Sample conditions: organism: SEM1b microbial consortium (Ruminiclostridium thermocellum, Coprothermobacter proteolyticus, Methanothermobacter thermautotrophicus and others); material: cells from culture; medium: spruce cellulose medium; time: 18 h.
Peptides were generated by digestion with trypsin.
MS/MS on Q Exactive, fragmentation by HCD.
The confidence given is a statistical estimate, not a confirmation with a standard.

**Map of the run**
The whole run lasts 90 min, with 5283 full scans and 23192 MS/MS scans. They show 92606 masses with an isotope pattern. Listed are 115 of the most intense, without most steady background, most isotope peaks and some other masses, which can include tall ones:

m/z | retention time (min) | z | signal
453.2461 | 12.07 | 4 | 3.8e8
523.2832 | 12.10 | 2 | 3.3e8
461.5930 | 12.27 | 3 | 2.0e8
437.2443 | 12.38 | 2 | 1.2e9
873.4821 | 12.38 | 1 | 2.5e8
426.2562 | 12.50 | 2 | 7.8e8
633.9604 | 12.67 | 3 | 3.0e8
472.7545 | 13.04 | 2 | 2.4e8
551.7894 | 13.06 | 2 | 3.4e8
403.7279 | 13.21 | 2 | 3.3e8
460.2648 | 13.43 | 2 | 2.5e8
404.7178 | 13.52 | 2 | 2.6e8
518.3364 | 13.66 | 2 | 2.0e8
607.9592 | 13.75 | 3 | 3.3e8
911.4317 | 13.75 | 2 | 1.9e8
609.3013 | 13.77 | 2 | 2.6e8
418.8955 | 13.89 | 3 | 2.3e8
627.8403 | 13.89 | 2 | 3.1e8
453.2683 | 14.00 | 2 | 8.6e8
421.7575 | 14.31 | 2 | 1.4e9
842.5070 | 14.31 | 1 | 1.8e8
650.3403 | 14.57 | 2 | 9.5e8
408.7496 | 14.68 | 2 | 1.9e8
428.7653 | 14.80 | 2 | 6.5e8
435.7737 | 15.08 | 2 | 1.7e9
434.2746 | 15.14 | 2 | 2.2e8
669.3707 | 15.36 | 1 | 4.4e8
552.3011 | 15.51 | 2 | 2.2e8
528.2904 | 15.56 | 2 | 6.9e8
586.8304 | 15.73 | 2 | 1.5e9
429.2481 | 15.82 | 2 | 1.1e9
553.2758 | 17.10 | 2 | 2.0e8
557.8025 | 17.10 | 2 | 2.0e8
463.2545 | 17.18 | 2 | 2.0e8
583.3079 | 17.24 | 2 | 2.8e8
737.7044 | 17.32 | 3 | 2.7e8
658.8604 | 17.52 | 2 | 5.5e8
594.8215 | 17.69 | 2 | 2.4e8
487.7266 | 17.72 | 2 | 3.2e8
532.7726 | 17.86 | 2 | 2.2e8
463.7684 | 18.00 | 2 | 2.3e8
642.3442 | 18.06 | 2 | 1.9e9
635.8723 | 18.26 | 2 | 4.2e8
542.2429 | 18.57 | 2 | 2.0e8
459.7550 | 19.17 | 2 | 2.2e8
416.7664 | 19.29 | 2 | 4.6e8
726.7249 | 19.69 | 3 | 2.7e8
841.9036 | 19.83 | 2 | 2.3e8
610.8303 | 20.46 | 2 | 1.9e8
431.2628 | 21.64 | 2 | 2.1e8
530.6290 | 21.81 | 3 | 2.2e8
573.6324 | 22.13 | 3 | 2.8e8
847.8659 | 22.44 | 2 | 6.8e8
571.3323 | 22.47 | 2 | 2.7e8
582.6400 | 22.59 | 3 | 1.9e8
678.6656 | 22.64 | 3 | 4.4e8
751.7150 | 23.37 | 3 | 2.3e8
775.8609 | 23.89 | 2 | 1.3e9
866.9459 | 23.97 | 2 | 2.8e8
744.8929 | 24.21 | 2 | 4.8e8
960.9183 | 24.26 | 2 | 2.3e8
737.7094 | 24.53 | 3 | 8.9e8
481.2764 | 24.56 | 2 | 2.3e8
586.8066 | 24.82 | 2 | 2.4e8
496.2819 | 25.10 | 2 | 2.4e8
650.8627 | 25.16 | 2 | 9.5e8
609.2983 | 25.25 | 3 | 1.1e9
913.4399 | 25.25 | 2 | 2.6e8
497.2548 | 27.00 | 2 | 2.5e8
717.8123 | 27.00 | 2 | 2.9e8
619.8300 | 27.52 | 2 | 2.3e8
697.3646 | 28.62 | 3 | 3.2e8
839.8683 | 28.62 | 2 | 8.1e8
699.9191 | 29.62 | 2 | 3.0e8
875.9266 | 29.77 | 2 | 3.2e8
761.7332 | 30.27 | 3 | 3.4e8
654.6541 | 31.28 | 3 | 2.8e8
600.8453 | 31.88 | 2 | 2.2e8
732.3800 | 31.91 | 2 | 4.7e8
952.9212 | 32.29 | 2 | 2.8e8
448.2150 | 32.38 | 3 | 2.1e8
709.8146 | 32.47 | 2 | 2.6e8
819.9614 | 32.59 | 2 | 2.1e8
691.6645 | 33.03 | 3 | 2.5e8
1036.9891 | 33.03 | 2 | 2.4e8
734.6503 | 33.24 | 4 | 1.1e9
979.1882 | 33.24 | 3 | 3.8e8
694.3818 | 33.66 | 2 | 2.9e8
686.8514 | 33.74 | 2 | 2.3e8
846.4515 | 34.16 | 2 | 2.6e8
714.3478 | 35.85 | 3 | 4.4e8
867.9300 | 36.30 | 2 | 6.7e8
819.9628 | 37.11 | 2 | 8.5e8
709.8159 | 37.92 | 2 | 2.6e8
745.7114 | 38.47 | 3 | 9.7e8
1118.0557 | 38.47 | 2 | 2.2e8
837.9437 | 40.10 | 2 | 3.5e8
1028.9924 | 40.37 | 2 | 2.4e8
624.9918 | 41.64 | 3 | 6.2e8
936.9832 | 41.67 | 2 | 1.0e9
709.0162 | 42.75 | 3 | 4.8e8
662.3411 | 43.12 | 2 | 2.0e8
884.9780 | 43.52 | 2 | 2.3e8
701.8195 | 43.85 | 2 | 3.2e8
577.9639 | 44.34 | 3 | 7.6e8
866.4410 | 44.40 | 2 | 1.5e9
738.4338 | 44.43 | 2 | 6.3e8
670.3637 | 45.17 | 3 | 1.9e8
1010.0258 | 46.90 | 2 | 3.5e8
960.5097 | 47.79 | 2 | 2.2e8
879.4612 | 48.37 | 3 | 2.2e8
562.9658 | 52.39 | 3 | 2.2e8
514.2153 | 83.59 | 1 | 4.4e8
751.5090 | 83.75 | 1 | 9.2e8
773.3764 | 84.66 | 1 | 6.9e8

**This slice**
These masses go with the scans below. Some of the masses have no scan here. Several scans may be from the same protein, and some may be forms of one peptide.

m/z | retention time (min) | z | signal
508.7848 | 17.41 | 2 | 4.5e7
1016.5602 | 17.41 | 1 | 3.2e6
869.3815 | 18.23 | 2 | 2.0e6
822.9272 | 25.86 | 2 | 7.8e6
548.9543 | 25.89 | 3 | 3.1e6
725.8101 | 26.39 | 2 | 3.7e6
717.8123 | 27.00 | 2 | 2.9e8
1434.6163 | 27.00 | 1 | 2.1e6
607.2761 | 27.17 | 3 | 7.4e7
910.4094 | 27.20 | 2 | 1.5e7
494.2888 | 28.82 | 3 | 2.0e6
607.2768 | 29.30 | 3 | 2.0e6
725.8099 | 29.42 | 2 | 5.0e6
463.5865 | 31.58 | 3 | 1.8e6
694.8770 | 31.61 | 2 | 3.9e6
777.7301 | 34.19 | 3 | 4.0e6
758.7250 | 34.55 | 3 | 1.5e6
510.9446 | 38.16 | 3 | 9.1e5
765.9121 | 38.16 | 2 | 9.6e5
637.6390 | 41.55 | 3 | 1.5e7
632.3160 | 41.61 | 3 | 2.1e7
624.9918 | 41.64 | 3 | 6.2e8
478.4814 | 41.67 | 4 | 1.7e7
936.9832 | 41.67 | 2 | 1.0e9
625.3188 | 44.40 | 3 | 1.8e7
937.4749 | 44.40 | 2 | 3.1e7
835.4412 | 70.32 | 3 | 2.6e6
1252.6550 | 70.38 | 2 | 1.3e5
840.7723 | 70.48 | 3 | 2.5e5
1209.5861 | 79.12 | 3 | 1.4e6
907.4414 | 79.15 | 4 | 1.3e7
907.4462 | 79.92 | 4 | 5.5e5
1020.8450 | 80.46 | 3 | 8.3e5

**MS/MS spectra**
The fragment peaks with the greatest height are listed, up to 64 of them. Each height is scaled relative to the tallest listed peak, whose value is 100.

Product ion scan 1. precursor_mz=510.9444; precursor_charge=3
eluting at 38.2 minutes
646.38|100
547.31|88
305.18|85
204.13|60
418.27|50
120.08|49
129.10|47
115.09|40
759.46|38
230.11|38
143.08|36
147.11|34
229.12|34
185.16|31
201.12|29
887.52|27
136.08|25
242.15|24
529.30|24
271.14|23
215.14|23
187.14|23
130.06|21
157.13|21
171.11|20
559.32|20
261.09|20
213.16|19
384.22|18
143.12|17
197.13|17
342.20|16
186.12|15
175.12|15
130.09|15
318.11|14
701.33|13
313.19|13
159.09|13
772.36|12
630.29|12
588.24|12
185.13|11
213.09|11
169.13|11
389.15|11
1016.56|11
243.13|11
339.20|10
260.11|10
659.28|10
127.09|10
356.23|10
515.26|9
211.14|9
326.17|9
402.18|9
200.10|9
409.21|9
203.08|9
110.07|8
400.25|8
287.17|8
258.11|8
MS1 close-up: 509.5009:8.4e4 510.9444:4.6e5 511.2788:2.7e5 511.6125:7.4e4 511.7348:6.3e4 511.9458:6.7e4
Interpretation: AAIGAMEGALVELTGK - 0.99
From: Extracellular solute-binding protein family 1 (Cthe_1020, A3DE73, Acetivibrio thermocellus)
Fragment ions:
ion	m/z
a2	115.09
y1-18	129.10
y1-17	130.09
b2	143.08
int IG-28	143.12
y1	147.11
int AI-28	157.13
int IG	171.11
int AI	185.13
int LV-28	185.16
y2-18	186.12
int LT-28	187.14
int LT-18	197.13
y4-17(2+)	201.12
int AM	203.08
y2	204.13
int LV	213.16
int LT	215.14
int VE	229.12
int AIG	242.15
int EL	243.13
int EGA	258.11
int GAM	260.11
int ME	261.09
y3-18	287.17
y3	305.18
b4	313.19
int MEG	318.11
int LVE	342.20
a5	356.23
b5	384.22
int GAME	389.15
y4-18	400.25
y4	418.27
b6	515.26
y5-18	529.30
y5	547.31
y6	646.38
b8	701.33
y7	759.46
b9	772.36
y9	887.52
y10	1016.56

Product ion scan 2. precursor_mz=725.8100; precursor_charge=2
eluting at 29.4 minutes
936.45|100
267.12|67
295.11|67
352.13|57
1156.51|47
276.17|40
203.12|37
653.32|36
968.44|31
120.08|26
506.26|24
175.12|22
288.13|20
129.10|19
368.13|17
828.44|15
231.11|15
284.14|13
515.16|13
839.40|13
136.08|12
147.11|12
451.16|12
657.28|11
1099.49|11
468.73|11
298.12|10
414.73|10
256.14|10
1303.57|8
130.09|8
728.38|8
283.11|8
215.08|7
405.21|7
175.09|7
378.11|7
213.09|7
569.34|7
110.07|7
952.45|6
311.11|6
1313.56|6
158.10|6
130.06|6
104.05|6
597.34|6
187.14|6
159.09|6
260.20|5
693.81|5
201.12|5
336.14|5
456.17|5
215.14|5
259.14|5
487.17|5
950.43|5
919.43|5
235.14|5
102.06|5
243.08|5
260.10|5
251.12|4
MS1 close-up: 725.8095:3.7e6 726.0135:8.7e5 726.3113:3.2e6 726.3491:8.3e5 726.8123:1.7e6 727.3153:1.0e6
Interpretation: M[Oxidation]FGM[Dioxidation]PWFTETR - 0.90
From: Extracellular solute-binding protein family 1 (Cthe_1020, A3DE73, Acetivibrio thermocellus)
Fragment ions:
ion	m/z
imm E	102.06
imm M	104.05
imm F	120.08
imm W	159.09
y1	175.12
b2-64	231.11
int PW-28	256.14
y2-17	259.14
a2	267.12
y2	276.17
int PW	284.14
b3-64	288.13
b2	295.11
b3	352.13
int FGM[Dioxidation]	368.13
y3	405.21
b4-64	451.16
y7(2+)	468.73
a4	487.17
y4	506.26
b4	515.16
y5	653.32
p-64(2+)	693.81
y6	839.40
y7-17	919.43
y7	936.45
y8	1099.49
y9	1156.51
y10	1303.57

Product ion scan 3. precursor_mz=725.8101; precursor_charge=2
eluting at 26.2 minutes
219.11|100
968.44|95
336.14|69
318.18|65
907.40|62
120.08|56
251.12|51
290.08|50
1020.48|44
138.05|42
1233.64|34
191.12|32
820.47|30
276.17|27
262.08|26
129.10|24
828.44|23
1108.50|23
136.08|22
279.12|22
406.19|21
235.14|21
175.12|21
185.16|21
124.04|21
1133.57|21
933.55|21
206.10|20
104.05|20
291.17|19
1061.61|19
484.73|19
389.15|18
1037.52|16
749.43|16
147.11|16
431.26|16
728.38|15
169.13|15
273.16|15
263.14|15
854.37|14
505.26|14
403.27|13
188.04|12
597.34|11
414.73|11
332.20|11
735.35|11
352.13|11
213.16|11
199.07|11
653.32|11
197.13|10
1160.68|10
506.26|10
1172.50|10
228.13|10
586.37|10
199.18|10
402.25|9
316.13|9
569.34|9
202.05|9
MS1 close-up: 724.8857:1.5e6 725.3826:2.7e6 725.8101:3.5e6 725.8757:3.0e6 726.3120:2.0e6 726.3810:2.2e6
Same precursor as scan 2, but 3 min earlier. A modification may sit on another residue here, which would move the fragments between the two sites. Recurring here: that scan's y1, y2, y4 and y5.
Interpretation: MFGM[Oxidation]PW[Dioxidation]FTETR - 0.90
From: Extracellular solute-binding protein family 1 (Cthe_1020, A3DE73, Acetivibrio thermocellus)
Fragment ions:
ion	m/z
imm M	104.05
imm F	120.08
y1	175.12
a2	251.12
y2	276.17
b2	279.12
b3	336.14
int FGM[Oxidation]	352.13
y7(2+)	484.73
y4	506.26
y5	653.32
y6-17	854.37
y7	968.44
y9-64	1108.50
y9	1172.50

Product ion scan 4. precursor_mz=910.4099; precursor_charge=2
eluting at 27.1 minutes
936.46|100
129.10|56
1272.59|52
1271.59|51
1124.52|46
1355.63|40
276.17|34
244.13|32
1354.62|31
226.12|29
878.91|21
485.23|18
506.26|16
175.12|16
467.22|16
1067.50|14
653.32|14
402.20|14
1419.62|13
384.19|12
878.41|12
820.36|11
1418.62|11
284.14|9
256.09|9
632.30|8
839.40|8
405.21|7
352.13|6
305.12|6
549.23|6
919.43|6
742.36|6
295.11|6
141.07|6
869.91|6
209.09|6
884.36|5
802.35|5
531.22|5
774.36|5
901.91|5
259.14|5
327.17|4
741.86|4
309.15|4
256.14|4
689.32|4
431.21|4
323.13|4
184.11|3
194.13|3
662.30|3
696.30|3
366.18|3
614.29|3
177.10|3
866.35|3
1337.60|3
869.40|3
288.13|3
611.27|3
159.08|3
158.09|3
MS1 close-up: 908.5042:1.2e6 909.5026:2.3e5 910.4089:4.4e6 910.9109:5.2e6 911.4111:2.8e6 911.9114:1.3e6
Compared with scan 3, this peptide measures about 369.20 Da heavier. The peaks in common include that scan's y1, y2, y4 and y5.
Interpretation: GTDKM[Oxidation]FGMPWFTETR - 0.99
From: Extracellular solute-binding protein family 1 (Cthe_1020, A3DE73, Acetivibrio thermocellus)
Fragment ions:
ion	m/z
b2-18	141.07
y1-17	158.09
b2	159.08
y1	175.12
int DK	244.13
b3-18	256.09
int PW-28	256.14
y2-17	259.14
y2	276.17
int PW	284.14
int M[Oxidation]F	295.11
int M[Oxidation]FG	352.13
b4-18	384.19
b4	402.20
y3	405.21
int PWF	431.21
b5-64	485.23
y4	506.26
b5-18	531.22
b5	549.23
b6-64	632.30
y5	653.32
b7-64	689.32
b6	696.30
b8-64	820.36
y6	839.40
b8-18	866.35
p-64(2+)	878.41
p-64(2+) M+1	878.91
b8	884.36
y7-17	919.43
y7	936.46
y8	1067.50
y9	1124.52
y10	1271.59
y10 M+1	1272.59
y11-64	1354.62
y11-64 M+1	1355.63
y11	1418.62
y11 M+1	1419.62

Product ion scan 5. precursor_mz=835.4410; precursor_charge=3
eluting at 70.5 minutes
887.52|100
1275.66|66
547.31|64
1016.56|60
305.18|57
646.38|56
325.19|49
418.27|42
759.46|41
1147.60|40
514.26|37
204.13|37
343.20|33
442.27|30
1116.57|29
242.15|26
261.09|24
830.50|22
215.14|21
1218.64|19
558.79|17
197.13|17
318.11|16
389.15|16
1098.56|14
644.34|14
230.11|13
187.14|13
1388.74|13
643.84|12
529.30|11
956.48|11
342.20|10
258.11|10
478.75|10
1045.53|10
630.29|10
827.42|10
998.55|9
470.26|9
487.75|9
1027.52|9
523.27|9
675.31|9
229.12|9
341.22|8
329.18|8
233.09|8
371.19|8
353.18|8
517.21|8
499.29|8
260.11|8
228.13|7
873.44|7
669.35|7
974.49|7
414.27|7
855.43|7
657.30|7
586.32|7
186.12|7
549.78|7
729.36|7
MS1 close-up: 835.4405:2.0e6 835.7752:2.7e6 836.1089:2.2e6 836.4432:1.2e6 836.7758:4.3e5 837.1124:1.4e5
Relative to scan 1, this peptide measures about 973.49 Da heavier. The peaks in common include that scan's y2, y3, y4, y5, y6, y7, y9 and y10. Moved by the same mass: scan 1's b2 to 1116.57 (b11 here).
Interpretation: ITQVGSTWTAAIGAMEGALVELTGK - 0.99
From: Extracellular solute-binding protein family 1 (Cthe_1020, A3DE73, Acetivibrio thermocellus)
Fragment ions:
ion	m/z
y2-18	186.12
a2	187.14
b2-18	197.13
y2	204.13
b2	215.14
int QV	228.13
int VE	229.12
int TQ	230.11
int ME-28	233.09
int AIG	242.15
int EGA	258.11
int GAM	260.11
int ME	261.09
y3	305.18
int MEG	318.11
b3-18	325.19
int TQV	329.18
int GALV	341.22
int LVE	342.20
b3	343.20
int EGAL	371.19
int GAME	389.15
a4	414.27
y4	418.27
b4	442.27
b5	499.29
y5-18	529.30
y5	547.31
b6	586.32
y6	646.38
b7-18	669.35
y7	759.46
y8	830.50
b8-18	855.43
b8	873.44
y9	887.52
b9-18	956.48
b9	974.49
y10-18	998.55
y10	1016.56
b10-18	1027.52
b10	1045.53
b11-18	1098.56
b11	1116.57
y11	1147.60
y12	1218.64
y13	1275.66
y14	1388.74

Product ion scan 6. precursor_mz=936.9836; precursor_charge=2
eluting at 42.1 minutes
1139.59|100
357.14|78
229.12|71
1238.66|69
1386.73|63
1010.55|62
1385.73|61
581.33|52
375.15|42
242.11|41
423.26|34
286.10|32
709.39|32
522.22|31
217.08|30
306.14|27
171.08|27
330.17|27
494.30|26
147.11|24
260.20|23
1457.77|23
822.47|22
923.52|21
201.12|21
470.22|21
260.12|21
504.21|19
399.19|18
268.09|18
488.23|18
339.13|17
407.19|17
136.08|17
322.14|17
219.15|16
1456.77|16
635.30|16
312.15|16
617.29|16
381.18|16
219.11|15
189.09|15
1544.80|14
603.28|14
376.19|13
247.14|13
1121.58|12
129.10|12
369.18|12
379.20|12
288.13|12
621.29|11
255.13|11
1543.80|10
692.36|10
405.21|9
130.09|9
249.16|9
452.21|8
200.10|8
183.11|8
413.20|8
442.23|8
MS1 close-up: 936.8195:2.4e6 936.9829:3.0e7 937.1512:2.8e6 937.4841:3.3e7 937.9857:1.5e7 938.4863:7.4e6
Interpretation: IDTSAFVESTLQSAYIK - 0.99
From: Extracellular solute-binding protein family 1 (Cthe_1020, A3DE73, Acetivibrio thermocellus)
Fragment ions:
ion	m/z
y1-18	129.10
y1-17	130.09
imm Y	136.08
y1	147.11
int TS-18	171.08
int TS	189.09
a2	201.12
int DT	217.08
int AF	219.11
int FV-28	219.15
b2	229.12
int TSA-18	242.11
int FV	247.14
int TSA	260.12
y2	260.20
int SAF-18	288.13
int SAF	306.14
b3-18	312.15
int SAY	322.14
b3	330.17
int DTSA	375.15
int FVE	376.19
b4-18	399.19
int SAFV	405.21
int TSAF	407.19
y3	423.26
b5-18	470.22
b5	488.23
y4	494.30
y5	581.33
b6-18	617.29
b6	635.30
y6-17	692.36
y6	709.39
y7	822.47
y8	923.52
y9	1010.55
y10-18	1121.58
y10	1139.59
y11	1238.66
y12	1385.73
y12 M+1	1386.73
y13	1456.77
y13 M+1	1457.77
y14	1543.80
y14 M+1	1544.80

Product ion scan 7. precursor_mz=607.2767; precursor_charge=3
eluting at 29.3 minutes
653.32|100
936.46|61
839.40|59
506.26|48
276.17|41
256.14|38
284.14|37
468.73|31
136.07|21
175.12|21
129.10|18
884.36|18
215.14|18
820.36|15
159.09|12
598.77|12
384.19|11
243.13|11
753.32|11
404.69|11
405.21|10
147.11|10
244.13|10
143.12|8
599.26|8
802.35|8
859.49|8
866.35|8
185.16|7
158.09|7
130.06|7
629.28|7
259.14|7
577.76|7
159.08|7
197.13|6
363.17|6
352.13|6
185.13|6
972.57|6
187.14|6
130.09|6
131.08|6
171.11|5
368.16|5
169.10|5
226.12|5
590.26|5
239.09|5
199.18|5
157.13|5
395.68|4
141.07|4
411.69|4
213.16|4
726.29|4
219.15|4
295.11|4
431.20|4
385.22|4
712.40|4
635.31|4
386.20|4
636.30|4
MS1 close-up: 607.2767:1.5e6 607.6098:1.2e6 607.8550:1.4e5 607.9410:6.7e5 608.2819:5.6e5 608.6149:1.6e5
Same neutral mass as scan 4, in a different charge state, but 2 min later. Recurring here: that scan's b8, y1, y2, y3, y4, y5, y6 and y7.
Interpretation: GTDKM[Oxidation]FGMPWFTETR - 0.85 or GTDKMFGM[Oxidation]PWFTETR - 0.10
The site of the modification is ambiguous.
From: Extracellular solute-binding protein family 1 (Cthe_1020, A3DE73, Acetivibrio thermocellus)
Fragment ions under the best match:
ion	m/z
a2	131.08
b2-18	141.07
y1-17	158.09
b2	159.08
imm W	159.09
y1	175.12
int DK	244.13
int PW-28	256.14
y2-17	259.14
y2	276.17
int PW	284.14
int M[Oxidation]F	295.11
int M[Oxidation]FG	352.13
b7-18(2+)	368.16
b4-18	384.19
y3	405.21
y6-17(2+)	411.69
int PWF	431.20
y7(2+)	468.73
y4	506.26
y5-18	635.31
y10(2+)	636.30
y5	653.32
b7	753.32
b8-64	820.36
y6	839.40
b8-18	866.35
b8	884.36
y7	936.46

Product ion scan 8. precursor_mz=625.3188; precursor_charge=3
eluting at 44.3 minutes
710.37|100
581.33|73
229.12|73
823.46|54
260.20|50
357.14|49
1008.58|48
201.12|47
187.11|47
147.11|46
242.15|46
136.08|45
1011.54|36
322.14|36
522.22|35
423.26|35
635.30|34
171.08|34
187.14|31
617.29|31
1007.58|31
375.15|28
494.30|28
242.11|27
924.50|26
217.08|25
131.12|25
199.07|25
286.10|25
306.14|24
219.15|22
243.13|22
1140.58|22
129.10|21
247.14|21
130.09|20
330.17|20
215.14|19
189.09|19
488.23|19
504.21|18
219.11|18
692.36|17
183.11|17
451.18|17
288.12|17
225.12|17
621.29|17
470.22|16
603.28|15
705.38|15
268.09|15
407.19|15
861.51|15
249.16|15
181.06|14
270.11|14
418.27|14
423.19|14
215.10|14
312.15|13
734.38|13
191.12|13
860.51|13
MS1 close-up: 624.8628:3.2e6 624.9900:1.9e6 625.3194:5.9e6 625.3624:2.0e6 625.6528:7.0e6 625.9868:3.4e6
Relative to scan 6, this peptide measures about 0.98 Da heavier. Recurring here: scan 6's b3, b5, b6, y1, y2, y3, y4 and y5. Moved by the same mass: scan 6's y6 to 710.37, y7 to 823.46, y8 to 924.50, y9 to 1011.54, y10 to 1140.58.
Interpretation: IDTSAFVESTLQ[Deamidated]SAYIK - 0.99
From: Extracellular solute-binding protein family 1 (Cthe_1020, A3DE73, Acetivibrio thermocellus)
Fragment ions:
ion	m/z
y1-18	129.10
y1-17	130.09
imm Y	136.08
y1	147.11
int TS-18	171.08
int TL-28	187.14
int TS	189.09
int AF-28	191.12
int DT-18	199.07
a2	201.12
int TL	215.14
int DT	217.08
int AF	219.11
int FV-28	219.15
b2	229.12
int LQ[Deamidated]	243.13
int FV	247.14
y2	260.20
int Q[Deamidated]SA-18	270.11
int Q[Deamidated]SA	288.12
int SAF	306.14
b3-18	312.15
int SAY	322.14
b3	330.17
int DTSA	375.15
int TSAF	407.19
y3	423.26
int Q[Deamidated]SAY	451.18
b5-18	470.22
b5	488.23
y4	494.30
y5	581.33
b6-18	617.29
b6	635.30
y6-18	692.36
y6	710.37
b7	734.38
y7	823.46
y8	924.50
y9	1011.54
y10	1140.58

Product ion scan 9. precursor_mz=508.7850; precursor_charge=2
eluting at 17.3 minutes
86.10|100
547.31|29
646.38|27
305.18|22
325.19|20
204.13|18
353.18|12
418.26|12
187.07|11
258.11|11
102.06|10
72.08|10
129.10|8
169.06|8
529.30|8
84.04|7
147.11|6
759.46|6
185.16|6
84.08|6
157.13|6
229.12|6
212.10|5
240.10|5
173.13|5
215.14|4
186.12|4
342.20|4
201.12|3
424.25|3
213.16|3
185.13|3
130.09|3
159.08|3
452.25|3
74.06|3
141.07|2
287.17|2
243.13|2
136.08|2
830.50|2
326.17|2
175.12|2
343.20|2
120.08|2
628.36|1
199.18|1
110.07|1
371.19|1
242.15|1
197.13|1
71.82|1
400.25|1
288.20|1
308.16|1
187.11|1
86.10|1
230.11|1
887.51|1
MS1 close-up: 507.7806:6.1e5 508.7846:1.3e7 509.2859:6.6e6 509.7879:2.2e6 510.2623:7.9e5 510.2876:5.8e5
Compared with scan 1, the neutral mass is about 514.26 Da lighter. The peaks in common include scan 1's y1, y2, y3, y4, y5, y6, y7 and y9. Shifted by that mass: scan 1's b8 to 187.07 (b2 here), b9 to 258.11 (b3 here).
Interpretation: EGALVELTGK - 0.99
From: Extracellular solute-binding protein family 1 (Cthe_1020, A3DE73, Acetivibrio thermocellus)
Fragment ions:
ion	m/z
imm V	72.08
imm T	74.06
imm E-18	84.04
imm K-17	84.08
imm L/I	86.10
a1	102.06
y1-18	129.10
y1-17	130.09
y1	147.11
int AL-28	157.13
a2	159.08
b2-18	169.06
int AL	185.13
int LV-28	185.16
y2-18	186.12
b2	187.07
y2-17	187.11
int LT-18	197.13
int VE-28	201.12
y2	204.13
int LV	213.16
int LT	215.14
int VE	229.12
a3	230.11
b3-18	240.10
int GAL	242.15
int EL	243.13
b3	258.11
y3-18	287.17
y3	305.18
int LVE	342.20
a4	343.20
b4-18	353.18
b4	371.19
y4-18	400.25
y4	418.26
b5-18	452.25
y5-18	529.30
y5	547.31
y6-18	628.36
y6	646.38
y7	759.46
y8	830.50
y9	887.51

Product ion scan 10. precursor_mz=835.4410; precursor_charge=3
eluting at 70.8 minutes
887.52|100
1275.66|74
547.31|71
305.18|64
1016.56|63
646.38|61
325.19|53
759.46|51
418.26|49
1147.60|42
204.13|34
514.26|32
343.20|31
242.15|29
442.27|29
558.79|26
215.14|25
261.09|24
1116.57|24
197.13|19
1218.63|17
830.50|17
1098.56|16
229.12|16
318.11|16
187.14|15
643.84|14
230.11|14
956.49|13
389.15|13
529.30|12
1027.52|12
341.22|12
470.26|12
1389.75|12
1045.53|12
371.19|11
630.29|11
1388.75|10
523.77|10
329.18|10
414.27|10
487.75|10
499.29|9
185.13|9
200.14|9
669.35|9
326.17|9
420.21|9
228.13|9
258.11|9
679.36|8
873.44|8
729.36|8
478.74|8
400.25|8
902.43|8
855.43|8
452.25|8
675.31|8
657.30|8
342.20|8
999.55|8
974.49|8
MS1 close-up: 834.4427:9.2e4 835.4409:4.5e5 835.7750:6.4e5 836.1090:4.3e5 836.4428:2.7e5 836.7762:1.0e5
The same precursor as scan 5 and at about the same time. Recurring here: scan 5's y7, y8, y9, y10, y11, y12, y13 and y14.
Interpretation: ITQVGSTWTAAIGAMEGALVELTGK - 0.99
From: Extracellular solute-binding protein family 1 (Cthe_1020, A3DE73, Acetivibrio thermocellus)
Fragment ions:
ion	m/z
int AI	185.13
a2	187.14
b2-18	197.13
int QV-28	200.14
y2	204.13
b2	215.14
int QV	228.13
int VE	229.12
int TQ	230.11
int AIG	242.15
int EGA	258.11
int ME	261.09
y3	305.18
int MEG	318.11
b3-18	325.19
b3-17	326.17
int TQV	329.18
int GALV	341.22
int LVE	342.20
b3	343.20
int EGAL	371.19
int GAME	389.15
y4-18	400.25
a4	414.27
y4	418.26
b4	442.27
b5	499.29
y5-18	529.30
y5	547.31
y6	646.38
b7-18	669.35
y7	759.46
y8	830.50
b8-18	855.43
b8	873.44
y9	887.52
b9-18	956.49
b9	974.49
y10	1016.56
b10-18	1027.52
b10	1045.53
b11-18	1098.56
b11	1116.57
y11	1147.60
y12	1218.63
y13	1275.66
y14	1388.75
y14 M+1	1389.75

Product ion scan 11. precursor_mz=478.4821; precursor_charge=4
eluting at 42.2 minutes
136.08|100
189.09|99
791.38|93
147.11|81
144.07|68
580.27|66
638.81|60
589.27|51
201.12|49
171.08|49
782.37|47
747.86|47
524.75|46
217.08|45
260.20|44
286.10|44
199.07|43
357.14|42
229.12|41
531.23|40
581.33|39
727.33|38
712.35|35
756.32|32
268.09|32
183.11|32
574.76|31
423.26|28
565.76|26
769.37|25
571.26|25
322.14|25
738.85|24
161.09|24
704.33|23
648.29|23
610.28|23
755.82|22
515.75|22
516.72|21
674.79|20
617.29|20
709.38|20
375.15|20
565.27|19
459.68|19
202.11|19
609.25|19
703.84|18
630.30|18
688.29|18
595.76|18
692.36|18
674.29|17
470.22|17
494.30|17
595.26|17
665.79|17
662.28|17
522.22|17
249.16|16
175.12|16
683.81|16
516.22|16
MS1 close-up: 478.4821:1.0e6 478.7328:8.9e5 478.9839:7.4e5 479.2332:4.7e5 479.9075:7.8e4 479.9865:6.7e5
Relative to scan 6, the neutral mass is about 37.95 Da heavier. Shared peaks include that scan's b2, y1, y2, y3, y4, y5 and y6.
Interpretation: IDTSAFVESTLQSAYIK with a calcium ion in place of two protons (+37.947 Da); the site is not settled - 0.90
From: Extracellular solute-binding protein family 1 (Cthe_1020, A3DE73, Acetivibrio thermocellus)
Fragment ions:
ion	m/z
imm Y	136.08
y1	147.11
int TS-28	161.09
int TS-18	171.08
int TS	189.09
int DT-18	199.07
a2	201.12
int DT	217.08
b2	229.12
y2	260.20
int SAY	322.14
int DTSA	375.15
y3	423.26
b5-18	470.22
y4	494.30
y10-18(2+)	580.27
y5	581.33
y10(2+)	589.27
b6-18	617.29
y11-17(2+)	630.30
y11(2+)	638.81
y6-17	692.36
y6	709.38
y12(2+)	712.35
y13-18(2+)	738.85
y13(2+)	747.86
y14-18(2+)	782.37
y14(2+)	791.38

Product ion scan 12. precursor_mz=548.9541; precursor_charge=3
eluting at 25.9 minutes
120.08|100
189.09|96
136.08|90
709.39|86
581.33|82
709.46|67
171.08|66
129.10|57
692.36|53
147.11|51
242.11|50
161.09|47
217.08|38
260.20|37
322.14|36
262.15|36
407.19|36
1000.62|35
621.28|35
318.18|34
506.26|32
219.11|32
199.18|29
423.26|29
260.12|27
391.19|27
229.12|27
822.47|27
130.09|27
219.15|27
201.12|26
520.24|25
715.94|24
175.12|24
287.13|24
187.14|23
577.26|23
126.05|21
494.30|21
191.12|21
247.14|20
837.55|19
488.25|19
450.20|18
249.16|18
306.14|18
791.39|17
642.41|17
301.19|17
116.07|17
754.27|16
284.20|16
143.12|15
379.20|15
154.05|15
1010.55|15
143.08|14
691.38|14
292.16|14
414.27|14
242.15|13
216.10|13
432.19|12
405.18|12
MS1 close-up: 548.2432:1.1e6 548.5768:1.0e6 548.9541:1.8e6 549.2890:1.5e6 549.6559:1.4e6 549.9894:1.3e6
Relative to scan 6, this peptide measures about 228.11 Da lighter. Shared peaks include scan 6's y1, y2, y3, y4, y5, y6, y7 and y9. Moved by the same mass: that scan's b5 to 260.12 (b3 here), b6 to 407.19 (b4 here).
Interpretation: TSAFVESTLQSAYIK - 0.99
From: Extracellular solute-binding protein family 1 (Cthe_1020, A3DE73, Acetivibrio thermocellus)
Fragment ions:
ion	m/z
imm F	120.08
y1-18	129.10
y1-17	130.09
imm Y	136.08
y1	147.11
a2	161.09
b2-18	171.08
b2	189.09
int AF-28	191.12
int VE-28	201.12
int QS	216.10
int ES	217.08
int AF	219.11
int FV-28	219.15
int VE	229.12
b3-18	242.11
int LQ	242.15
int FV	247.14
b3	260.12
y2	260.20
int QSA	287.13
int SAF	306.14
int AFV	318.18
int SAY	322.14
a4	379.20
b4	407.19
y3	423.26
int QSAY	450.20
b5-18	488.25
y4	494.30
b5	506.26
y5	581.33
y6-18	691.38
y6-17	692.36
y6	709.39
y7	822.47
y9	1010.55

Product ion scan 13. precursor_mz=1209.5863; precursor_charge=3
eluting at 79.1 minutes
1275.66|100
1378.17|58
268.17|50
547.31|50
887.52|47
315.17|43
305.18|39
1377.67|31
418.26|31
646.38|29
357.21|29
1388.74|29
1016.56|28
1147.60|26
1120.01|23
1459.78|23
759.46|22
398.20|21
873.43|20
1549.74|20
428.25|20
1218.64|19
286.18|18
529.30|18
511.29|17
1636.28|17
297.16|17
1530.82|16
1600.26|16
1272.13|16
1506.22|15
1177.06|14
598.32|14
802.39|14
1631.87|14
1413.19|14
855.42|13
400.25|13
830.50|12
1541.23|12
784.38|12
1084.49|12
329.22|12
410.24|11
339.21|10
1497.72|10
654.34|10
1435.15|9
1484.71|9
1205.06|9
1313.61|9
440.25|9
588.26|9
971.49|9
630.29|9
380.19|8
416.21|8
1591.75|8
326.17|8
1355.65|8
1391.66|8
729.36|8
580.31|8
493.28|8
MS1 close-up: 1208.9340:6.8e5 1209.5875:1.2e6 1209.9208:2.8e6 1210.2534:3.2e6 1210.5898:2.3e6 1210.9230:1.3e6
Relative to scan 5, this peptide measures about 1122.44 Da heavier. Recurring here: that scan's y7, y8, y9, y10, y11, y12, y13 and y14.
Interpretation: ITAAATSGEAPDITQVGSTWTAAIGAMEGALVELTGK with a calcium ion in place of two protons (+37.947 Da); the site is not settled - 0.90
From: Extracellular solute-binding protein family 1 (Cthe_1020, A3DE73, Acetivibrio thermocellus)
Fragment ions:
ion	m/z
b3-18	268.17
b3	286.18
y3	305.18
a4	329.22
b4-18	339.21
b4	357.21
y4-18	400.25
b5-18	410.24
y4	418.26
b5	428.25
b6-18	511.29
b6	529.30
y5	547.31
b7-18	598.32
y6	646.38
y7	759.46
b9-18	784.38
b9	802.39
y8	830.50
b10-18	855.42
b10	873.43
y9	887.52
y10	1016.56
y11	1147.60
y12	1218.64
y13	1275.66
y27(2+)	1377.67
y27(2+) M+1	1378.17
y14	1388.74
y28(2+)	1413.19
y15	1459.78
y30(2+)	1506.22
y16	1530.82
y31-17(2+)	1541.23
y31(2+)	1549.74
y32-17(2+)	1591.75
y32(2+)	1600.26
y17	1631.87

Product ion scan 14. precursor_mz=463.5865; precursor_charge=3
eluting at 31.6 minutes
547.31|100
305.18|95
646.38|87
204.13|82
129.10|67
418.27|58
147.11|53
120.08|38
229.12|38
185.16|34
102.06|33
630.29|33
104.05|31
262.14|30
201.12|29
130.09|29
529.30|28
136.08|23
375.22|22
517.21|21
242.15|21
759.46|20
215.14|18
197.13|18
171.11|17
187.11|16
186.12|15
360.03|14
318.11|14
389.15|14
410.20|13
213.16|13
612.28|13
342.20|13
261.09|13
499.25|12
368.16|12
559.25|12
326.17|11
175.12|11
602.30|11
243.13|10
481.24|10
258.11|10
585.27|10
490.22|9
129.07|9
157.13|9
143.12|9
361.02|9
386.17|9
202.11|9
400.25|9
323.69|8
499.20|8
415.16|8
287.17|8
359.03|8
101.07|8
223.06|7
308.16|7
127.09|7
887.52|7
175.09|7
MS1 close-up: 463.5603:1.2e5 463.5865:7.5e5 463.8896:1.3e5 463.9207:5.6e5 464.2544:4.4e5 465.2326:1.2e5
Relative to scan 1, this peptide measures about 142.07 Da lighter. Recurring here: scan 1's y1, y2, y3, y4, y5, y6, y7 and y9. Shifted by that mass: scan 1's b4 to 171.11 (b2 here), b5 to 242.15 (b3 here), b8 to 559.25 (b6 here), b9 to 630.29 (b7 here).
Interpretation: IGAMEGALVELTGK - 0.99
From: Extracellular solute-binding protein family 1 (Cthe_1020, A3DE73, Acetivibrio thermocellus)
Fragment ions:
ion	m/z
int GA-28	101.07
imm E	102.06
imm M	104.05
int GA	129.07
y1-18	129.10
y1-17	130.09
a2	143.12
y1	147.11
b2	171.11
int LV-28	185.16
y2-18	186.12
y2-17	187.11
int LT-18	197.13
y4-17(2+)	201.12
y2	204.13
int LV	213.16
int LT	215.14
int VE	229.12
b3	242.15
int EL	243.13
int EGA	258.11
int ME	261.09
y3-18	287.17
y3	305.18
int MEG	318.11
y6(2+)	323.69
int LVE	342.20
int GAME	389.15
y4-18	400.25
y4	418.27
y5-18	529.30
y5	547.31
b6	559.25
a7	602.30
b7-18	612.28
b7	630.29
y6	646.38
y7	759.46
y9	887.52

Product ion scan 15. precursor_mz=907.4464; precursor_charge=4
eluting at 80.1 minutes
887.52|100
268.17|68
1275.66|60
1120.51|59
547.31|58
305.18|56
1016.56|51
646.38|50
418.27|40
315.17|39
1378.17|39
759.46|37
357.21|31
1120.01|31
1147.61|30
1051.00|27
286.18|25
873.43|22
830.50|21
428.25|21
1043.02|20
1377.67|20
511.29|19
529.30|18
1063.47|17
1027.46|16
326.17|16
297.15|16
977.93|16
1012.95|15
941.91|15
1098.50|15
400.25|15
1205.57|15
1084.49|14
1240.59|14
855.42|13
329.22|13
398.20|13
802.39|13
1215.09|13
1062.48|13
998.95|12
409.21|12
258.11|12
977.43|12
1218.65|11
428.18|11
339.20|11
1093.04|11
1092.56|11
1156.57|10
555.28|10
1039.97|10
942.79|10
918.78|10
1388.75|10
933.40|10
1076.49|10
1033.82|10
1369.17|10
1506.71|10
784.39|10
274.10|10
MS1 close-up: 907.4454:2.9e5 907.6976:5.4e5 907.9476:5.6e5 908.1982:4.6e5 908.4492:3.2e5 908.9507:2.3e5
Interpretation: ITAAATSGEAPDITQVGSTWTAAIGAM[Oxidation]EGALVELTGK and a sodium ion in place of a proton (+21.982 Da), position not fixed by the fragments - 0.35
From: Extracellular solute-binding protein family 1 (Cthe_1020, A3DE73, Acetivibrio thermocellus), if the peptide is right
Fragment ions:
ion	m/z
int GEA	258.11
b3-18	268.17
int SGE	274.10
b3	286.18
y3	305.18
int TAAA	315.17
int PDI	326.17
a4	329.22
b4-18	339.20
b4	357.21
y4-18	400.25
y4	418.27
b5	428.25
b6-18	511.29
b6	529.30
y5	547.31
int PDITQ	555.28
y6	646.38
y7	759.46
b9-18	784.39
b9	802.39
y8	830.50
b10-18	855.42
b10	873.43
y9	887.52
y24(2+)	1215.09
y27-17(2+)	1369.17

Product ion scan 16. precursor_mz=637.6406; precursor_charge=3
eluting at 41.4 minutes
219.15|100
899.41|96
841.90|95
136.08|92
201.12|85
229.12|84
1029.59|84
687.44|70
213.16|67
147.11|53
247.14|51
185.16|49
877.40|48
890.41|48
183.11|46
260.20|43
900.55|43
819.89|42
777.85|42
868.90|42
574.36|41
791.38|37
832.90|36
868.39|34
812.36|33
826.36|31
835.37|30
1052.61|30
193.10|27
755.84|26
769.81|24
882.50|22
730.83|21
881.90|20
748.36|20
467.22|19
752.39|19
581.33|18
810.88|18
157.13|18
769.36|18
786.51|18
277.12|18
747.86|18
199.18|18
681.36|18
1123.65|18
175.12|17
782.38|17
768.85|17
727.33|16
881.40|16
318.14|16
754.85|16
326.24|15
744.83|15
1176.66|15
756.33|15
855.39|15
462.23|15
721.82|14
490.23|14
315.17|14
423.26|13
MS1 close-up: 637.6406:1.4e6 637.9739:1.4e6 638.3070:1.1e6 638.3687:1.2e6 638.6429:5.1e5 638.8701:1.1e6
The same neutral mass as scan 11, in a different charge state. Shared peaks include that scan's b2, y1, y2, y3, y5, y13(2+) and y14(2+).
Interpretation: IDTSAFVESTLQSAYIK with a calcium ion in place of two protons (+37.947 Da) (unlocalised) - 0.90
From: Extracellular solute-binding protein family 1 (Cthe_1020, A3DE73, Acetivibrio thermocellus)
Fragment ions:
ion	m/z
imm Y	136.08
y1	147.11
a2	201.12
b2	229.12
y2	260.20
y3	423.26
y5	581.33
y13(2+)	747.86
y13(2+) M+1	748.36
y14-18(2+)	782.38
y14(2+)	791.38
y15-18(2+)	832.90
y15(2+)	841.90
y16-18(2+)	890.41
y16(2+)	899.41

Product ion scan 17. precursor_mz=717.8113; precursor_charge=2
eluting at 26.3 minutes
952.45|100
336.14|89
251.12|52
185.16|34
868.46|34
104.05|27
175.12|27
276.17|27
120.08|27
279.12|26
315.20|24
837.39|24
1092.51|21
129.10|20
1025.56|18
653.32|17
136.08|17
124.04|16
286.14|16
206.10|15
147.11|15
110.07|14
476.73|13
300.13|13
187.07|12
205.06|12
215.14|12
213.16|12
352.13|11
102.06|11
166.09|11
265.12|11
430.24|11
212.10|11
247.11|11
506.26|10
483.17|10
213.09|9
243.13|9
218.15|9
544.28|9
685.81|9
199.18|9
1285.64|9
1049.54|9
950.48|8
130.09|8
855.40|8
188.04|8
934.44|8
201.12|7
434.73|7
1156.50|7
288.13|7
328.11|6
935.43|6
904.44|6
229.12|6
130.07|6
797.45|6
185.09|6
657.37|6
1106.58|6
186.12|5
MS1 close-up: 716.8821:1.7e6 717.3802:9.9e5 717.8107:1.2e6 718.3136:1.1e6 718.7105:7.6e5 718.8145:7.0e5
Against scan 2, this peptide measures about 16.00 Da lighter. Recurring here: that scan's y1, y2, y4, y5 and y9. Moved by the same mass: scan 2's b2 to 279.12, b3 to 336.14.
Interpretation: MFGM[Oxidation]PW[Oxidation]FTETR - 0.75
From: Extracellular solute-binding protein family 1 (Cthe_1020, A3DE73, Acetivibrio thermocellus), if the peptide is right
Fragment ions:
ion	m/z
imm E	102.06
imm M	104.05
imm F	120.08
y1	175.12
int GM[Oxidation]	205.06
a2	251.12
y2	276.17
b2	279.12
int PW[Oxidation]	300.13
b3	336.14
int FGM[Oxidation]	352.13
y7(2+)	476.73
b4	483.17
y4	506.26
y5	653.32
p-64(2+)	685.81
y6-18	837.39
y6	855.40
y7-18	934.44
y7-17	935.43
y7	952.45
y9-64	1092.51
y9	1156.50

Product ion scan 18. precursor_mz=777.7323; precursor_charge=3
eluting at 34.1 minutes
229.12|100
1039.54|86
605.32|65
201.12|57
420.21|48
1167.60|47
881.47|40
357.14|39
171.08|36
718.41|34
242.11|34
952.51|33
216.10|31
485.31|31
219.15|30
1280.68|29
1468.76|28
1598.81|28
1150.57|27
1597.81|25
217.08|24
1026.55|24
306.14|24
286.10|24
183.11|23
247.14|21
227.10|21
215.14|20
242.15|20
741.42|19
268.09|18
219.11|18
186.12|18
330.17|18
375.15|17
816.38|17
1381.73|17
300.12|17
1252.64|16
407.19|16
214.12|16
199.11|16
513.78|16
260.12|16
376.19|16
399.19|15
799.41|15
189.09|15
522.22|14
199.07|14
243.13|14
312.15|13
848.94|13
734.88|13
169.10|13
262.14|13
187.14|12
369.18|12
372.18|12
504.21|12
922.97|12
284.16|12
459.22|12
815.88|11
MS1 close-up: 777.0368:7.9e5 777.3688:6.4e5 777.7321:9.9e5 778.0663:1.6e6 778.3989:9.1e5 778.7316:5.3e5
Compared with scan 6, this peptide measures about 458.22 Da heavier. Recurring here: scan 6's b2 and b3. Moved by the same mass: that scan's y1 to 605.32 (y5 here), y2 to 718.41 (y6 here), y3 to 881.47 (y7 here), y4 to 952.51 (y8 here), y5 to 1039.54 (y9 here).
Interpretation: IDTSAFVESTLQSAYIK[Carbamidomethyl]GTDK - 0.70
From: Extracellular solute-binding protein family 1 (Cthe_1020, A3DE73, Acetivibrio thermocellus), if the peptide is right
Fragment ions:
ion	m/z
int TS-18	171.08
int TL-28	187.14
int TS	189.09
int DT-18	199.07
a2	201.12
int TL	215.14
int QS	216.10
int DT	217.08
int AF	219.11
int FV-28	219.15
b2	229.12
int TSA-18	242.11
int LQ	242.15
int FV	247.14
int TSA	260.12
y2	262.14
int SAF	306.14
b3-18	312.15
b3	330.17
int DTSA	375.15
int FVE	376.19
b4-18	399.19
int TSAF	407.19
y4	420.21
int K[Carbamidomethyl]GTD	459.22
y5	605.32
y6	718.41
y13(2+)	734.88
y14(2+)	799.41
y15(2+)	848.94
y7	881.47
y8	952.51
y9	1039.54
y10-17	1150.57
y10	1167.60
y11	1280.68
y12	1381.73
y13	1468.76
y14	1597.81
y14 M+1	1598.81

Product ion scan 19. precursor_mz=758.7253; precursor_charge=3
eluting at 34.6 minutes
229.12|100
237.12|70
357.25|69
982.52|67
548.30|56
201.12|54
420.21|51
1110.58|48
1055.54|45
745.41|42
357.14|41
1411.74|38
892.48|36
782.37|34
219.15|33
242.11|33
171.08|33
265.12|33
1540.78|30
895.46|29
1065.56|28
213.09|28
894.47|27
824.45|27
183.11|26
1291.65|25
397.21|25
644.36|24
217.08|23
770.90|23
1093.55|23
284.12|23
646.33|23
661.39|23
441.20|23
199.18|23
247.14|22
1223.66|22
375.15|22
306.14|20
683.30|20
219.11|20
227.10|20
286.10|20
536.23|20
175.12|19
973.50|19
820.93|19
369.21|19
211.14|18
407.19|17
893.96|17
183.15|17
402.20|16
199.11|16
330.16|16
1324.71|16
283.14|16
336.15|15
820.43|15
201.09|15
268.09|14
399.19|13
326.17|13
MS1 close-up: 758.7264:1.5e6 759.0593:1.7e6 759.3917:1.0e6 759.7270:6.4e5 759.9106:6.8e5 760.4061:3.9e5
Relative to scan 6, this peptide measures about 401.20 Da heavier. The peaks in common include scan 6's b2 and b3. Moved by the same mass: that scan's y1 to 548.30 (y5 here), y2 to 661.39 (y6 here), y3 to 824.45 (y7 here), y5 to 982.52 (y9 here), y6 to 1110.58 (y10 here).
Interpretation: IDTSAFVESTLQSAYIKGTDK - 0.99
From: Extracellular solute-binding protein family 1 (Cthe_1020, A3DE73, Acetivibrio thermocellus)
Fragment ions:
ion	m/z
a2	201.12
b2	229.12
int SAF	306.14
b3	330.16
int DTSA	375.15
b4-18	399.19
y4-18	402.20
int TSAF	407.19
y4	420.21
y5	548.30
y6-17	644.36
y6	661.39
y14(2+)	770.90
y15(2+)	820.43
y15(2+) M+1	820.93
y7	824.45
y16(2+)	893.96
y16(2+) M+1	894.47
y9	982.52
y10-17	1093.55
y10	1110.58
y11	1223.66
y12	1324.71
y13	1411.74
y14	1540.78
Looks chimeric with: LLPEGLIVYTEDR (2+, m/z 759.42): y1 175.12, y5 683.30, y6 782.37, y9 1065.56, y11 1291.65

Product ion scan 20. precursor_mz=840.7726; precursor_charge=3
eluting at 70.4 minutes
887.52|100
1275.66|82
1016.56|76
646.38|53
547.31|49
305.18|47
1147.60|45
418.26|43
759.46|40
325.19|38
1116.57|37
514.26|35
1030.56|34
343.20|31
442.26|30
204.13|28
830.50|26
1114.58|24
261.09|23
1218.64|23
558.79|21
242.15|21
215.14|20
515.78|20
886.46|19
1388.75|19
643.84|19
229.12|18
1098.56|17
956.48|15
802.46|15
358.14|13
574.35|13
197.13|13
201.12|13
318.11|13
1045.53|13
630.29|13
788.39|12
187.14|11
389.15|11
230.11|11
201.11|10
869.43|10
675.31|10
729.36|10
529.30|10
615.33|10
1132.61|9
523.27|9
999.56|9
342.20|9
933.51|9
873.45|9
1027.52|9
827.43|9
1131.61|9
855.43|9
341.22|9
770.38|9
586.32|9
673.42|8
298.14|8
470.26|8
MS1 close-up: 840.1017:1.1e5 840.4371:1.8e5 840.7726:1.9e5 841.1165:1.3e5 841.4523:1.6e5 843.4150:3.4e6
Relative to scan 5, this peptide measures about 15.99 Da heavier. Shared peaks include that scan's y3, y4, y5, y6, y7, y8, y9 and y10.
Interpretation: ITQVGSTWTAAIGAM[Oxidation]EGALVELTGK - 0.99
From: Extracellular solute-binding protein family 1 (Cthe_1020, A3DE73, Acetivibrio thermocellus)
Fragment ions:
ion	m/z
a2	187.14
b2-18	197.13
y4-17(2+)	201.12
y2	204.13
b2	215.14
int VE	229.12
int TQ	230.11
int AIG	242.15
y3	305.18
b3-18	325.19
int GALV	341.22
int LVE	342.20
b3	343.20
y4	418.26
b4	442.26
y5-18	529.30
y5	547.31
b6	586.32
y6	646.38
y7	759.46
y8	830.50
b8-18	855.43
b8	873.45
y9	887.52
b9-18	956.48
y10	1016.56
b10-18	1027.52
b10	1045.53
b11-18	1098.56
b11	1116.57

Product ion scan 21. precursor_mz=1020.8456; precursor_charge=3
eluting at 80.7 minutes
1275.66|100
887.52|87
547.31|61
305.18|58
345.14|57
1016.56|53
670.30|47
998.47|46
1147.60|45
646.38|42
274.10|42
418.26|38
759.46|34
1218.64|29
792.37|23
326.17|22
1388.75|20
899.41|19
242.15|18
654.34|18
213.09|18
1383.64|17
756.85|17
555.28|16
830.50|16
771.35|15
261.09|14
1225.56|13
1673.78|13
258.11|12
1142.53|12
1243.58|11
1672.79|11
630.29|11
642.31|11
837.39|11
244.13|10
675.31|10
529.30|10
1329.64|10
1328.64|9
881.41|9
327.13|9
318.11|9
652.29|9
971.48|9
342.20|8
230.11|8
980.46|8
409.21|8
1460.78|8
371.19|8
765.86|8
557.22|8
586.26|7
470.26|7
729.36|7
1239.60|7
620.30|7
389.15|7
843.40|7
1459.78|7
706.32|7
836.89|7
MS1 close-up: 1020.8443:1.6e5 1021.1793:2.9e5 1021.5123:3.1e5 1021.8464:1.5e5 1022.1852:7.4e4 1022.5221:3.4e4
Against scan 5, this peptide measures about 556.21 Da heavier. Recurring here: that scan's y7, y8, y9, y10, y11, y12, y13 and y14. Moved by the same mass: that scan's b2 to 771.35 (b8 here), b3 to 899.41 (b9 here), b4 to 998.47 (b10 here), b6 to 1142.53 (b12 here), b11 to 1672.79 (b17 here).
Interpretation: SGEAPDITQVGSTWTAAIGAMEGALVELTGK - 0.99
From: Extracellular solute-binding protein family 1 (Cthe_1020, A3DE73, Acetivibrio thermocellus)
Fragment ions:
ion	m/z
int PD	213.09
int TQ	230.11
int AIG	242.15
int VGS	244.13
int GEA	258.11
int ME	261.09
b3	274.10
y3	305.18
int MEG	318.11
int PDI	326.17
b4-18	327.13
int LVE	342.20
b4	345.14
int EGAL	371.19
int GAME	389.15
y4	418.26
y5-18	529.30
y5	547.31
int PDITQ	555.28
b6	557.22
a7	642.31
y6	646.38
b7-18	652.29
int PDITQV	654.34
b7	670.30
y7	759.46
b8	771.35
y8	830.50
y9	887.52
b9	899.41
b10-18	980.46
b10	998.47
y10	1016.56
b12	1142.53
y11	1147.60
y12	1218.64
b13-18	1225.56
b13	1243.58
y13	1275.66
y14	1388.75
y15	1459.78
y15 M+1	1460.78
b17	1672.79

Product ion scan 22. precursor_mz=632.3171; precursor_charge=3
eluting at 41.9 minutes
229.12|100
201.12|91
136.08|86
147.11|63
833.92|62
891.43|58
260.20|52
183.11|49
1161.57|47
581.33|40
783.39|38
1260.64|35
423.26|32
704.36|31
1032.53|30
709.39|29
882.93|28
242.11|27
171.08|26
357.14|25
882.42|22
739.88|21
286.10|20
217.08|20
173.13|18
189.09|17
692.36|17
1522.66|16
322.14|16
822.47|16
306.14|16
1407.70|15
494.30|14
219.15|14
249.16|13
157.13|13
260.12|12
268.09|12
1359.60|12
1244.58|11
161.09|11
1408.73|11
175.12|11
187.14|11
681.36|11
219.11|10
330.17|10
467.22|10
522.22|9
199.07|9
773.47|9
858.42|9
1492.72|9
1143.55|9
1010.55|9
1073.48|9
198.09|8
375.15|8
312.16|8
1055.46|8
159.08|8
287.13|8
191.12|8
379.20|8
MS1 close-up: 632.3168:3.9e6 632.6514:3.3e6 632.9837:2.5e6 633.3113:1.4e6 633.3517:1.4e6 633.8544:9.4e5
Compared with scan 6, this peptide measures about 21.98 Da heavier. Recurring here: that scan's y1, y2, y3, y4, y5, y6, y7 and y9. Moved by the same mass: scan 6's y10 to 1161.57, y11 to 1260.64, y12 to 1407.70.
Interpretation: IDTSAFVESTLQSAYIK and a sodium ion in place of a proton (+21.982 Da), position not fixed by the fragments - 0.90
From: Extracellular solute-binding protein family 1 (Cthe_1020, A3DE73, Acetivibrio thermocellus)
Fragment ions:
ion	m/z
imm Y	136.08
y1	147.11
int SA	159.08
int TS-28	161.09
int TS-18	171.08
int TS	189.09
int AF-28	191.12
int DT-18	199.07
a2	201.12
int DT	217.08
int AF	219.11
b2	229.12
int TSA-18	242.11
int TSA	260.12
y2	260.20
int QSA	287.13
int SAF	306.14
b3-18	312.16
int SAY	322.14
b3	330.17
int DTSA	375.15
y3	423.26
y4	494.30
y5	581.33
y6-17	692.36
y12(2+)	704.36
y6	709.39
y13(2+)	739.88
y14(2+)	783.39
y7	822.47
y15(2+)	833.92
y16-18(2+)	882.42
y16-18(2+) M+1	882.93
y16(2+)	891.43
y9	1010.55
b10-18	1055.46
b10	1073.48
y10	1161.57
y11	1260.64
y12	1407.70

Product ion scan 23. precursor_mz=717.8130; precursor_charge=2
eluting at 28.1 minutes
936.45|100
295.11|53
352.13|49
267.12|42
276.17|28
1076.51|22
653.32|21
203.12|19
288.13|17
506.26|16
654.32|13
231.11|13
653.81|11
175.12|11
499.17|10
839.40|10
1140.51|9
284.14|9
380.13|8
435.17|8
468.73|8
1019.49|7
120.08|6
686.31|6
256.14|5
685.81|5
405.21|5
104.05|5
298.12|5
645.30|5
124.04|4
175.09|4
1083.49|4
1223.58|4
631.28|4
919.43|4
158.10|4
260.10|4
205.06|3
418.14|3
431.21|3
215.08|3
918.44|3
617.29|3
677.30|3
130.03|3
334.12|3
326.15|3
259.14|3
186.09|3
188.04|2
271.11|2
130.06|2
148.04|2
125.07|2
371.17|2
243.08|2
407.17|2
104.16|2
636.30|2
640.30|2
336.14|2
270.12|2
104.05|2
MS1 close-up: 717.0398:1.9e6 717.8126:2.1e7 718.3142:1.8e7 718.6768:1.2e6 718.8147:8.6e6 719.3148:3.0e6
Against scan 2, this peptide measures about 15.99 Da lighter. The peaks in common include that scan's y1, y2, y3, y4, y5, y6, y7 and y7(2+). Moved by the same mass: scan 2's b4 to 499.17, y8 to 1083.49, y9 to 1140.51.
Interpretation: M[Oxidation]FGM[Oxidation]PWFTETR - 0.99
From: Extracellular solute-binding protein family 1 (Cthe_1020, A3DE73, Acetivibrio thermocellus)
Fragment ions:
ion	m/z
imm M	104.05
imm F	120.08
y1	175.12
int GM[Oxidation]	205.06
b2-64	231.11
int PW-28	256.14
y2-17	259.14
a2	267.12
y2	276.17
int PW	284.14
b3-64	288.13
b2	295.11
b3-18	334.12
b3	352.13
y3	405.21
int PWF	431.21
b4-64	435.17
y7(2+)	468.73
b4	499.17
y4	506.26
y5-17	636.30
y5	653.32
p-64(2+)	685.81
p-64(2+) M+1	686.31
y6	839.40
y7-18	918.44
y7-17	919.43
y7	936.45
y8-64	1019.49
y9-64	1076.51
y8	1083.49
y9	1140.51
y10-64	1223.58

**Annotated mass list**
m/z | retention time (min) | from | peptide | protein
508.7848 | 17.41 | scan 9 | EGALVELTGK | Extracellular solute-binding protein family 1 (A3DE73)
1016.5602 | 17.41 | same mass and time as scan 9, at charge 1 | EGALVELTGK | Extracellular solute-binding protein family 1 (A3DE73)
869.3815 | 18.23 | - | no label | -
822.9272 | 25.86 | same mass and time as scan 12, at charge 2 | TSAFVESTLQSAYIK | Extracellular solute-binding protein family 1 (A3DE73)
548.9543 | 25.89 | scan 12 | TSAFVESTLQSAYIK | Extracellular solute-binding protein family 1 (A3DE73)
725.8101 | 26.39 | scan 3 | MFGM[Oxidation]PW[Dioxidation]FTETR | Extracellular solute-binding protein family 1 (A3DE73)
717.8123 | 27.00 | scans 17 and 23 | M[Oxidation]FGM[Oxidation]PWFTETR | Extracellular solute-binding protein family 1 (A3DE73)
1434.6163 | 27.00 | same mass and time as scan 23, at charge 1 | M[Oxidation]FGM[Oxidation]PWFTETR | Extracellular solute-binding protein family 1 (A3DE73)
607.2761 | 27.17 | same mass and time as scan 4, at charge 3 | GTDKM[Oxidation]FGMPWFTETR | Extracellular solute-binding protein family 1 (A3DE73)
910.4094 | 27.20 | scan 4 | GTDKM[Oxidation]FGMPWFTETR | Extracellular solute-binding protein family 1 (A3DE73)
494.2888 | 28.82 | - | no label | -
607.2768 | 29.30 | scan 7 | GTDKM[Oxidation]FGMPWFTETR (site uncertain) | Extracellular solute-binding protein family 1 (A3DE73)
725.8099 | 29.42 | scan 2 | M[Oxidation]FGM[Dioxidation]PWFTETR | Extracellular solute-binding protein family 1 (A3DE73)
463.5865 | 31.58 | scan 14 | IGAMEGALVELTGK | Extracellular solute-binding protein family 1 (A3DE73)
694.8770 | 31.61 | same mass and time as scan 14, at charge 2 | IGAMEGALVELTGK | Extracellular solute-binding protein family 1 (A3DE73)
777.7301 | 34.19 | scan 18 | IDTSAFVESTLQSAYIK[Carbamidomethyl]GTDK (uncertain) | Extracellular solute-binding protein family 1 (A3DE73), if the peptide is right
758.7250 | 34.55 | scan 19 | IDTSAFVESTLQSAYIKGTDK | Extracellular solute-binding protein family 1 (A3DE73)
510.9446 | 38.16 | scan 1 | AAIGAMEGALVELTGK | Extracellular solute-binding protein family 1 (A3DE73)
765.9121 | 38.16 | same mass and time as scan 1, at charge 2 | AAIGAMEGALVELTGK | Extracellular solute-binding protein family 1 (A3DE73)
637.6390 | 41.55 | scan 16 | IDTSAFVESTLQSAYIK + a calcium ion in place of two protons (+37.947 Da) (site open) | Extracellular solute-binding protein family 1 (A3DE73)
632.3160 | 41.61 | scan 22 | IDTSAFVESTLQSAYIK with a sodium ion in place of a proton (+21.982 Da); the site is not settled | Extracellular solute-binding protein family 1 (A3DE73)
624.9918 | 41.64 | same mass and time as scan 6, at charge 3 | IDTSAFVESTLQSAYIK | Extracellular solute-binding protein family 1 (A3DE73)
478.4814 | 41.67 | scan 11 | IDTSAFVESTLQSAYIK, carrying a calcium ion in place of two protons (+37.947 Da) at an undetermined site | Extracellular solute-binding protein family 1 (A3DE73)
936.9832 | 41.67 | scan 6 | IDTSAFVESTLQSAYIK | Extracellular solute-binding protein family 1 (A3DE73)
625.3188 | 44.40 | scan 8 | IDTSAFVESTLQ[Deamidated]SAYIK | Extracellular solute-binding protein family 1 (A3DE73)
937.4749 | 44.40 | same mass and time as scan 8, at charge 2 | IDTSAFVESTLQ[Deamidated]SAYIK | Extracellular solute-binding protein family 1 (A3DE73)
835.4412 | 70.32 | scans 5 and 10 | ITQVGSTWTAAIGAMEGALVELTGK | Extracellular solute-binding protein family 1 (A3DE73)
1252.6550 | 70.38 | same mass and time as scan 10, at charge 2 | ITQVGSTWTAAIGAMEGALVELTGK | Extracellular solute-binding protein family 1 (A3DE73)
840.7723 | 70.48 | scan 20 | ITQVGSTWTAAIGAM[Oxidation]EGALVELTGK | Extracellular solute-binding protein family 1 (A3DE73)
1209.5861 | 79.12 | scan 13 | ITAAATSGEAPDITQVGSTWTAAIGAMEGALVELTGK plus a calcium ion in place of two protons (+37.947 Da), site not determined | Extracellular solute-binding protein family 1 (A3DE73)
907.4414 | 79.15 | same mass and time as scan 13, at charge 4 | ITAAATSGEAPDITQVGSTWTAAIGAMEGALVELTGK with a calcium ion in place of two protons (+37.947 Da) (unlocalised) | Extracellular solute-binding protein family 1 (A3DE73)
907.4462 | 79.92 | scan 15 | ITAAATSGEAPDITQVGSTWTAAIGAM[Oxidation]EGALVELTGK + a sodium ion in place of a proton (+21.982 Da) (site open) (only a guess) | Extracellular solute-binding protein family 1 (A3DE73), if the peptide is right
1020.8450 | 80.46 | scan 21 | SGEAPDITQVGSTWTAAIGAMEGALVELTGK | Extracellular solute-binding protein family 1 (A3DE73)

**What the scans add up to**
- Scans 1, 2, 3, 4, 5, 6, 7, 8, 9, 10, 11, 12, 13, 14, 16, 19, 20, 21, 22 and 23: 11 peptides of Extracellular solute-binding protein family 1 (Cthe_1020, A3DE73, Acetivibrio thermocellus). These scans cover residues 97-165 of its 459 residues. Scans 15, 17 and 18 may belong here too.